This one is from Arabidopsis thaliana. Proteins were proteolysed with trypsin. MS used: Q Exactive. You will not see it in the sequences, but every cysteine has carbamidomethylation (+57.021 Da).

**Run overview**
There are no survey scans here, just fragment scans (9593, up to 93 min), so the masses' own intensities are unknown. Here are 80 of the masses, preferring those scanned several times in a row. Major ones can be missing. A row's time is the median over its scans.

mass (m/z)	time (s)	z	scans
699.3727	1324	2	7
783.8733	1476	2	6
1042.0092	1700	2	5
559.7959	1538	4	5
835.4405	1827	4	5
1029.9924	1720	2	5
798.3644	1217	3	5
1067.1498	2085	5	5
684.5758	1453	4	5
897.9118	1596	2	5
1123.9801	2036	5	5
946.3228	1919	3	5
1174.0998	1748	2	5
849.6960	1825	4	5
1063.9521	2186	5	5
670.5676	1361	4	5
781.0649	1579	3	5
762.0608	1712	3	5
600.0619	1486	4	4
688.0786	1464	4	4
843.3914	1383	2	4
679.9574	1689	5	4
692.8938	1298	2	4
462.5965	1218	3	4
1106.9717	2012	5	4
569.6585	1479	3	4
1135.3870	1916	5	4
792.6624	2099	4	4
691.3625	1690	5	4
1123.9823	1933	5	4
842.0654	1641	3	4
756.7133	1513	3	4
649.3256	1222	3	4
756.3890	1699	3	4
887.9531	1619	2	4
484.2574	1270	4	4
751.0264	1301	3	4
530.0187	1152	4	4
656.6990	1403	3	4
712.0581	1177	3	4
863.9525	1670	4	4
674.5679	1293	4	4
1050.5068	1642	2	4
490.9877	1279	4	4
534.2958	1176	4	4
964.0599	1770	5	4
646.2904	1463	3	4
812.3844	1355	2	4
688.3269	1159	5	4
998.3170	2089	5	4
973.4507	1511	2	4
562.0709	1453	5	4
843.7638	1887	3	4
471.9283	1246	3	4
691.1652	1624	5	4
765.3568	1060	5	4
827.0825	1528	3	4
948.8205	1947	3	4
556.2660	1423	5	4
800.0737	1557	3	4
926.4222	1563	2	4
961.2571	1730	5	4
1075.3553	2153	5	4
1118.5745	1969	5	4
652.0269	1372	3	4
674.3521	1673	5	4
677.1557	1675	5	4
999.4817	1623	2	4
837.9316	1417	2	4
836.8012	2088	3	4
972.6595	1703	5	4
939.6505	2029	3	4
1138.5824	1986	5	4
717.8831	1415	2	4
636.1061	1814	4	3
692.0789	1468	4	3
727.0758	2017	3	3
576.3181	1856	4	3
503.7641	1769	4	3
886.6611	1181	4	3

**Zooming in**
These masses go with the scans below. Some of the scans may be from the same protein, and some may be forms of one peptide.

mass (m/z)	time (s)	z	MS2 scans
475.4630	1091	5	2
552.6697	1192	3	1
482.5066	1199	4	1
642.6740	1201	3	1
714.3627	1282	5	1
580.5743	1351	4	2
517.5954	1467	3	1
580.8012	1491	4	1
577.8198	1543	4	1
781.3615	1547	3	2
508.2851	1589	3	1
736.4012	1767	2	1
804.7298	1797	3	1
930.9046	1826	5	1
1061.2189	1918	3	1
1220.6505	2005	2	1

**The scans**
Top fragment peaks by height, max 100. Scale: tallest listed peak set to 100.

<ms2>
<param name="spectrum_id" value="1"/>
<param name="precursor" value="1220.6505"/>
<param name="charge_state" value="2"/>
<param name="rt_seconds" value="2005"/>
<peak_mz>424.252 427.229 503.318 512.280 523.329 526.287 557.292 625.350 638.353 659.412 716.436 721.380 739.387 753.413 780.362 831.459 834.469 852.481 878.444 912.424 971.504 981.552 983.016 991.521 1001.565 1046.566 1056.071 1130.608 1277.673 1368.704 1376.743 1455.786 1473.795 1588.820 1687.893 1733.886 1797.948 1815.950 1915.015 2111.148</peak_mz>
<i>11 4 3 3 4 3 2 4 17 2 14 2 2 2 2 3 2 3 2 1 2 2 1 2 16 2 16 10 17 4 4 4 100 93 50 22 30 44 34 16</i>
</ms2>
Interpreted peaks:
y5+ 503.318
y7+ 659.412
y8+ 716.436
y9+ 831.459
y11+ 1001.565
y12+ 1130.608
y13+ 1277.673
y14+ 1376.743
y15+ 1473.795
y16+ 1588.820
y17+ 1687.893
y18+ 1815.950
y19+ 1915.015
y21+ 2111.148
y21++ 1056.071
b5+ 526.287
b6+ 625.350
b7+ 753.413
b8+ 852.481
y12-NH3++ 557.292
y15-H2O+ 1455.786
y18-H2O+ 1797.948
b8-H2O+ 834.469
internal PVVQVD 638.353
Assignment: SEIPVVQVDPVFEGLDGGVGSLVK
Probability: 0.99
Source protein: 5'-adenylylsulfate reductase 1, chloroplastic (APR1, P92979) (or a close relative)

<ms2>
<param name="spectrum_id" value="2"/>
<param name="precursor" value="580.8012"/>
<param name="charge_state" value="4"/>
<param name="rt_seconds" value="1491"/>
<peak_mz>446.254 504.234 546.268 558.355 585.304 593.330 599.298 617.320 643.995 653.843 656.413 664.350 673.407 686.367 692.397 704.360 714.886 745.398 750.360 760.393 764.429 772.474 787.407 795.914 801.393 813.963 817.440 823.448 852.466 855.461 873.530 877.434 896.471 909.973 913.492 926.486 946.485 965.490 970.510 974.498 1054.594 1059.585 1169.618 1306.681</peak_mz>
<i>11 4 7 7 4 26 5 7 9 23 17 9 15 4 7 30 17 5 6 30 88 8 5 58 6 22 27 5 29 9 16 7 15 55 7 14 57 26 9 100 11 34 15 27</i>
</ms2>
Interpreted peaks:
y4+ 446.254
y5+ 593.330
y6+ 692.397
y7+ 855.461
y8+ 926.486
y9+ 1054.594
y10+ 1169.618
y10++ 585.304
y11+ 1306.681
y11++ 653.843
y13++ 760.393
y14++ 795.914
y15++ 852.466
y16++ 909.973
y17++ 974.498
b8+ 801.393
y14-NH3++ 787.407
y17-H2O++ 965.490
Assignment: TATVEDIANVHDKAYVFGLEK
Probability: 0.99
Source protein: Histone deacetylase 14, chloroplastic (HDA14, Q941D6)

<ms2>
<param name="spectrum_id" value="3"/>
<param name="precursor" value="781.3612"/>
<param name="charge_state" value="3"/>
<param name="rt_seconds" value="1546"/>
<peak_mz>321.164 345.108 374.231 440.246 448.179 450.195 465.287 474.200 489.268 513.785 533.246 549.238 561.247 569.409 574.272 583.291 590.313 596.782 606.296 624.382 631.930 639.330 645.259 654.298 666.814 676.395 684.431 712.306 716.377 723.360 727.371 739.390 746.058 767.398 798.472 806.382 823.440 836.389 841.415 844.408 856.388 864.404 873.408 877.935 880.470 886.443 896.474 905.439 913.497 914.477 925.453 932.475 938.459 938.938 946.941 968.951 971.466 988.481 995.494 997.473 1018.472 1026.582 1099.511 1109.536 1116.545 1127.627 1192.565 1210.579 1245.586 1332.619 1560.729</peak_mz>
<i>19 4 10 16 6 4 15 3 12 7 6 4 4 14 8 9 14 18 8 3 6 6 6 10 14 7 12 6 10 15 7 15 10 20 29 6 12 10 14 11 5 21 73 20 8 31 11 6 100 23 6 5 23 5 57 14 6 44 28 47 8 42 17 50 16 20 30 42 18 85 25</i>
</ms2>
Interpreted peaks:
y4+ 489.268
y5+ 590.313
y6+ 727.371
y7+ 841.415
y8+ 988.481
y9+ 1116.545
y10+ 1245.586
y11+ 1332.619
y11++ 666.814
y12++ 723.360
y13+ 1560.729
y15++ 873.408
y16++ 946.941
y17++ 997.473
b5+ 450.195
y8-NH3+ 971.466
y9-NH3+ 1099.511
y14-NH3++ 836.389
y15-H2O++ 864.404
Assignment: GAGYTFGQDISEQFNHTNN(deam)LK
Probability: 0.55
Runners-up: GAGYTFGQDISEQFNHTN(deam)NLK - 0.45
Source protein: Serine/threonine-protein phosphatase PP2A-3 catalytic subunit (PP2A3, Q07100) (or a close relative)

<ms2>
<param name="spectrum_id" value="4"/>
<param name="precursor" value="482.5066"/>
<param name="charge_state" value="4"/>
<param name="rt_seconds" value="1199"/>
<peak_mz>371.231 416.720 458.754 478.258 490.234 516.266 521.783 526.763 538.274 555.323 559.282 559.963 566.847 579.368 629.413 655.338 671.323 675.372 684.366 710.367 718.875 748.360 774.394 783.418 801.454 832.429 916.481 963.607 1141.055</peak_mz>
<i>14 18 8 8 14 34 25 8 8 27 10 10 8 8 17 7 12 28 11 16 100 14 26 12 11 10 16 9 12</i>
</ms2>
Interpreted peaks:
y5+ 629.413
y7+ 801.454
y8+ 916.481
y8++ 458.754
y12++ 675.372
y13++ 718.875
y13-NH3++ 710.367
y14-NH3++ 774.394
b5-H2O+ 559.282
Assignment: FLTQSGTFKDGDLRVNK with an M+1 precursor
Probability: 0.85
Source protein: Mitogen-activated protein kinase kinase 1 (MKK1, Q94A06) (or a close relative)

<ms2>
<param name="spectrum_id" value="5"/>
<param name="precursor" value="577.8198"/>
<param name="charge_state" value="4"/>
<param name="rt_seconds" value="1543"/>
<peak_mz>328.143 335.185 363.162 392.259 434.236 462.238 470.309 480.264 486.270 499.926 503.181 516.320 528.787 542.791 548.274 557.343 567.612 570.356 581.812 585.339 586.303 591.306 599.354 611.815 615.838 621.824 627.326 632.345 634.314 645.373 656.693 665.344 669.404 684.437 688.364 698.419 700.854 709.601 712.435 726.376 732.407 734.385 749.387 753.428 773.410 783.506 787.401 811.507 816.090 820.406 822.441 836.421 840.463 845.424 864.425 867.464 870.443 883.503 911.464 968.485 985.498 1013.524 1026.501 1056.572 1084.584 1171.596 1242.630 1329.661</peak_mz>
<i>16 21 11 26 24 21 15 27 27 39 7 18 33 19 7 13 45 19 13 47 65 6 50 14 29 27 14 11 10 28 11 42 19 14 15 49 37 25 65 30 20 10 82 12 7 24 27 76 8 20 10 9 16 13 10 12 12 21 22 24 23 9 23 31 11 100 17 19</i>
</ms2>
Interpreted peaks:
y5+ 669.404
y9+ 1056.572
y9++ 528.787
y10+ 1171.596
y10++ 586.303
y11+ 1242.630
y11++ 621.824
y12+ 1329.661
y12++ 665.344
y13++ 700.854
y14++ 749.387
y14+++ 499.926
y20+++ 732.407
b5+ 599.354
b6+ 712.435
b7+ 811.507
a6+ 684.437
a7+ 783.506
internal TRLV 470.309
internal LDTR 486.270
Assignment: LLDTRLVPASAN(deam)GDSKVFYLK
Probability: 0.99
Source protein: 14-3-3-like protein GF14 phi (GRF4, P46077)

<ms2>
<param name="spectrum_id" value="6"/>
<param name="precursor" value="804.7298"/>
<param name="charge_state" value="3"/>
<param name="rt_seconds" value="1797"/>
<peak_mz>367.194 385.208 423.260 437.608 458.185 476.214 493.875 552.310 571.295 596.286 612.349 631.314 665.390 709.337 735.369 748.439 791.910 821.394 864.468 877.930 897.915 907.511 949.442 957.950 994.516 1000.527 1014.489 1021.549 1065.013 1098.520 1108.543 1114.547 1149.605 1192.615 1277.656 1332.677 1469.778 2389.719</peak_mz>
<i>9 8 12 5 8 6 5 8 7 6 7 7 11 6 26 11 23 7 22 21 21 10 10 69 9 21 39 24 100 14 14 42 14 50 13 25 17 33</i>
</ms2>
Interpreted peaks:
y6+ 748.439
y8+ 1000.527
y11+ 1332.677
y12++ 735.369
y13++ 791.910
y15++ 877.930
y16++ 957.950
y17++ 1014.489
y18++ 1065.013
y19++ 1114.547
b4+ 385.208
y16-NH3++ 949.442
b4-H2O+ 367.194
internal PVTIC 571.295
Assignment: SPVTICGDIHGQFHDLAELFR
Probability: 0.99
Source protein: Serine/threonine-protein phosphatase PP2A-3 catalytic subunit (PP2A3, Q07100) (or a close relative)

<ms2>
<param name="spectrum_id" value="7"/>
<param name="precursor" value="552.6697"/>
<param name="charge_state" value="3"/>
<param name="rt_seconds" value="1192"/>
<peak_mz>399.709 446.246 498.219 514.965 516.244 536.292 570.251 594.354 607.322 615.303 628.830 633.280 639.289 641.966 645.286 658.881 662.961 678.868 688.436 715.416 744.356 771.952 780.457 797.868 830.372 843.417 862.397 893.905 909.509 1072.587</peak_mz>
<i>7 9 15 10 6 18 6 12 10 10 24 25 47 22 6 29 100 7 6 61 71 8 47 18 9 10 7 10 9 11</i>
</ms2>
Interpreted peaks:
y7+ 688.436
y11++ 594.354
y12++ 658.881
y13++ 715.416
y14++ 771.952
Assignment: LLIEKEELKTVAAAK
Probability: 0.90
Source protein: Beta carbonic anhydrase 1, chloroplastic (BCA1, P27140)

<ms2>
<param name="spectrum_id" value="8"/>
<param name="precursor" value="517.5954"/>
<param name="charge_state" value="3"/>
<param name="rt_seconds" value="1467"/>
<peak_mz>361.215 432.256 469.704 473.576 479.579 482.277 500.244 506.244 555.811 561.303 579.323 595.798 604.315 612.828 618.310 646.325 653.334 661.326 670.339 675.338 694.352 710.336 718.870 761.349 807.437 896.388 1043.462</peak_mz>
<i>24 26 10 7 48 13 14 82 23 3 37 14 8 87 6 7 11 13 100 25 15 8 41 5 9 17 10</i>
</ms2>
Interpreted peaks:
y3+ 361.215
y4+ 432.256
y5+ 579.323
y6+ 694.352
y7+ 807.437
y8++ 482.277
y9++ 555.811
y10++ 612.828
y11++ 670.339
y12++ 718.870
y12+++ 479.579
y5-H2O+ 561.303
y10-NH3++ 604.315
y11-H2O++ 661.326
Assignment: NPDNFRLDFAVSR
Probability: 0.99
Source protein: Ferredoxin--NADP reductase, leaf isozyme 1, chloroplastic (LFNR1, Q9FKW6)

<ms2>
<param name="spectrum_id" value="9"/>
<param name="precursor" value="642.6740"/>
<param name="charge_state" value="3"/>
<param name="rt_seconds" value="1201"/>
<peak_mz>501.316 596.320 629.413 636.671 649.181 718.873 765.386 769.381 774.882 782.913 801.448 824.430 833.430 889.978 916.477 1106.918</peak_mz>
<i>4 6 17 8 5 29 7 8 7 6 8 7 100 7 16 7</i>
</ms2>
Interpreted peaks:
y5+ 629.413
y7+ 801.448
y8+ 916.477
y10++ 596.320
y13++ 718.873
y14++ 782.913
y16++ 889.978
b15++ 833.430
b14-H2O++ 774.882
b15-H2O++ 824.430
precursor-H2O+++ 636.671
Assignment: FLTQSGTFKDGDLRVNK
Probability: 0.99
Source protein: Mitogen-activated protein kinase kinase 1 (MKK1, Q94A06) (or a close relative)

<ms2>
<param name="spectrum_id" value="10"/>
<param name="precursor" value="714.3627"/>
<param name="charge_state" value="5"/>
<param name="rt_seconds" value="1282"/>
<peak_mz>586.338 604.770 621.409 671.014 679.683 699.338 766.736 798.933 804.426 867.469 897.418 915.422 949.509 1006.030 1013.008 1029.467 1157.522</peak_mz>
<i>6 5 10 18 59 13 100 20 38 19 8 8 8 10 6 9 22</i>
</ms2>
Interpreted peaks:
y14++ 798.933
y15++ 867.469
y17++ 1006.030
y17+++ 671.014
y20+++ 766.736
y21+++ 804.426
b6+ 699.338
b8+ 915.422
b9+ 1029.467
b10+ 1157.522
b8-H2O+ 897.418
Assignment: AVDHYLSENQISTVNYHGEVPAEQRVENLKK
Probability: 0.90
Source protein: DEAD-box ATP-dependent RNA helicase 39 (RH39, Q56X76)

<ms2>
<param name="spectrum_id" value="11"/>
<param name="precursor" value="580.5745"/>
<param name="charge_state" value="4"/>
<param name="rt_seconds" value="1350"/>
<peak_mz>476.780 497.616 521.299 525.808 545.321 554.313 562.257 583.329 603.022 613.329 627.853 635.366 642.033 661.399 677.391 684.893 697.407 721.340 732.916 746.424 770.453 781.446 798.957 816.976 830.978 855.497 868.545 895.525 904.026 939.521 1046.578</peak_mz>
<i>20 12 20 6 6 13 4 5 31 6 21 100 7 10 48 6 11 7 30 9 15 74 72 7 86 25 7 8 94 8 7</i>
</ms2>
Interpreted peaks:
y9+ 939.521
y12++ 661.399
y14++ 770.453
y15++ 798.957
y16++ 855.497
y17++ 904.026
y17+++ 603.022
y18+++ 635.366
y17-NH3++ 895.525
Assignment: NSVDPPIGFALIRPPGHHAVPK
Probability: 0.90
Source protein: Histone deacetylase 14, chloroplastic (HDA14, Q941D6)

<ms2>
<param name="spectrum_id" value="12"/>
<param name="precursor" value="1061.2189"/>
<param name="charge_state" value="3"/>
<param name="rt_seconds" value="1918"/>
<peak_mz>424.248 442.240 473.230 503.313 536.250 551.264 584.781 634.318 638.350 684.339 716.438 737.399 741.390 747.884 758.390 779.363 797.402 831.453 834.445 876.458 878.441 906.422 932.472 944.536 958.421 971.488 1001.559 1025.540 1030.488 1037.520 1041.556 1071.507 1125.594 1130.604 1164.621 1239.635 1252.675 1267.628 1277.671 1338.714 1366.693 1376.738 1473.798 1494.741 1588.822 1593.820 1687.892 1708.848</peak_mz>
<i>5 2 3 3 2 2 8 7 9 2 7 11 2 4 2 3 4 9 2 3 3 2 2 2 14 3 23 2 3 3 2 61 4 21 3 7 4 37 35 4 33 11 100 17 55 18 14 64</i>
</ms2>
Compared with scan 1, the neutral mass is about 741.35 Da heavier. Recurring here: scan 1's y9+, y11+, y12+, y13+, y14+, y15+, y16+ and y17+. Shifted by that mass: scan 1's b5+ to 1267.628 (b12+ here), b6+ to 1366.693 (b13+ here), b7+ to 1494.741 (b14+ here), b8+ to 1593.820 (b15+ here).
Interpreted peaks:
y5+ 503.313
y8+ 716.438
y9+ 831.453
y10+ 944.536
y11+ 1001.559
y12+ 1130.604
y13+ 1277.671
y14+ 1376.738
y15+ 1473.798
y15++ 737.399
y16+ 1588.822
y17+ 1687.892
b9+ 958.421
b10+ 1071.507
b10++ 536.250
b11++ 584.781
b12+ 1267.628
b12++ 634.318
b13+ 1366.693
b14+ 1494.741
b14++ 747.884
b15+ 1593.820
b15++ 797.402
b16+ 1708.848
a12+ 1239.635
internal PVVQVD 638.350
Assignment: DQSPGTRSEIPVVQVDPVFEGLDGGVGSLVK
Probability: 0.99
Source protein: 5'-adenylylsulfate reductase 1, chloroplastic (APR1, P92979) (or a close relative)

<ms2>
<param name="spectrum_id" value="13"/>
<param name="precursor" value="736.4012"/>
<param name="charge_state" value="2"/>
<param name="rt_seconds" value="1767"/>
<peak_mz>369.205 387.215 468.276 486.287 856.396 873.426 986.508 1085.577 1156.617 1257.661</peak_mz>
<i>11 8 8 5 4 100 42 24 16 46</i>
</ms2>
Interpreted peaks:
y7+ 873.426
y8+ 986.508
y9+ 1085.577
y10+ 1156.617
y11+ 1257.661
b5+ 486.287
y7-NH3+ 856.396
b5-H2O+ 468.276
Assignment: TITAVIPYFGYAR
Probability: 0.90
Source protein: Ribose-phosphate pyrophosphokinase 5, chloroplastic (PRS5, O64888)

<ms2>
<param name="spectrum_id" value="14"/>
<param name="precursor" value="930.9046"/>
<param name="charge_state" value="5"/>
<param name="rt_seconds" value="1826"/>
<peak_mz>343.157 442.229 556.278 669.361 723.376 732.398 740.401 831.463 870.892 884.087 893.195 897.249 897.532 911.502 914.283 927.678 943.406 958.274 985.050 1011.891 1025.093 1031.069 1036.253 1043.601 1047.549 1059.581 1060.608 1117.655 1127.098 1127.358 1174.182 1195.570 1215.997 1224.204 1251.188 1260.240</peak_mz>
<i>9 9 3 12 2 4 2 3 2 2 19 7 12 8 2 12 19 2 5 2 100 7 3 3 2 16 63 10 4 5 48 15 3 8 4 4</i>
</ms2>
Interpreted peaks: -
Assignment: none found

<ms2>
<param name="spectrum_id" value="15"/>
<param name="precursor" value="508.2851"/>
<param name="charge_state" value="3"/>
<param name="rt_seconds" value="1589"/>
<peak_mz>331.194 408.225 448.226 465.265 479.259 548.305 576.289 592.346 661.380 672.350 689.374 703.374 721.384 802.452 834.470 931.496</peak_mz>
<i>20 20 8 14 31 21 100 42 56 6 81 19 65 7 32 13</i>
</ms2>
Interpreted peaks:
y3+ 408.225
y4+ 479.259
y5+ 592.346
y6+ 721.384
y7+ 834.470
b4+ 448.226
b5+ 576.289
b6+ 689.374
b7+ 802.452
b8+ 931.496
y6-H2O+ 703.374
b6-NH3+ 672.350
a6+ 661.380
Assignment: FRGSQILELANFK
Probability: 0.99
Source protein: Histone deacetylase 14, chloroplastic (HDA14, Q941D6)

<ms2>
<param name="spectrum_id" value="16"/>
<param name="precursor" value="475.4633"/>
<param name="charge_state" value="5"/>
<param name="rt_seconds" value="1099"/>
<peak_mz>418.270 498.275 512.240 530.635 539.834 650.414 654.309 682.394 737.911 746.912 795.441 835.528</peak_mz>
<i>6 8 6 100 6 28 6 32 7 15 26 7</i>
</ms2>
Interpreted peaks:
y5+ 650.414
y7+ 835.528
y7++ 418.270
y9++ 539.834
y12++ 682.394
y13++ 746.912
y13+++ 498.275
y14++ 795.441
y14+++ 530.635
y13-H2O++ 737.911
b7-NH3+ 654.309
internal PEGID 512.240
Assignment: EGQSIGVIPEGIDKN(deam)GKPHKLR
Probability: 0.85
Source protein: Ferredoxin--NADP reductase, leaf isozyme 1, chloroplastic (LFNR1, Q9FKW6)

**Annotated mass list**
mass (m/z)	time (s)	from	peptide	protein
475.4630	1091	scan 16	EGQSIGVIPEGIDKN(deam)GKPHKLR	LFNR1
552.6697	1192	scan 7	LLIEKEELKTVAAAK	BCA1
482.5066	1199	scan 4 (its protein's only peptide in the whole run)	FLTQSGTFKDGDLRVNK with an M+1 precursor	MKK1 (or a close relative) (rests on one peptide)
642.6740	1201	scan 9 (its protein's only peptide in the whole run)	FLTQSGTFKDGDLRVNK	MKK1 (or a close relative) (rests on one peptide)
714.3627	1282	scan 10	AVDHYLSENQISTVNYHGEVPAEQRVENLKK	RH39
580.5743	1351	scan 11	NSVDPPIGFALIRPPGHHAVPK	HDA14
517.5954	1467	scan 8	NPDNFRLDFAVSR	LFNR1
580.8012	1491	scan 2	TATVEDIANVHDKAYVFGLEK	HDA14
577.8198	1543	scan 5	LLDTRLVPASAN(deam)GDSKVFYLK	GRF4
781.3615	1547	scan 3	GAGYTFGQDISEQFNHTNN(deam)LK (site uncertain)	PP2A3 (or a close relative)
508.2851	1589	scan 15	FRGSQILELANFK	HDA14
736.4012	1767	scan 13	TITAVIPYFGYAR	PRS5
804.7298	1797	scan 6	SPVTICGDIHGQFHDLAELFR	PP2A3 (or a close relative)
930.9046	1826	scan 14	no label	-
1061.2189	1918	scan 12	DQSPGTRSEIPVVQVDPVFEGLDGGVGSLVK	APR1 (or a close relative)
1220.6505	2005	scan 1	SEIPVVQVDPVFEGLDGGVGSLVK	APR1 (or a close relative)

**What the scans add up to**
- Scans 1 and 12: 2 peptides of 5'-adenylylsulfate reductase 1, chloroplastic (APR1, P92979). These scans cover residues 228-258 of its 465 residues. Each could also come from a close relative.
- Scans 2, 11 and 15: 3 peptides of Histone deacetylase 14, chloroplastic (HDA14, Q941D6). These scans cover residues 103-136 and 185-206 of its 423 residues.
- Scans 3 and 6: 2 peptides of Serine/threonine-protein phosphatase PP2A-3 catalytic subunit (PP2A3, Q07100). These scans cover residues 54-74 and 219-239 of its 313 residues. Each could also come from a close relative.
- Scans 8 and 16: 2 peptides of Ferredoxin--NADP reductase, leaf isozyme 1, chloroplastic (LFNR1, Q9FKW6). These scans cover residues 118-139 and 269-281 of its 360 residues.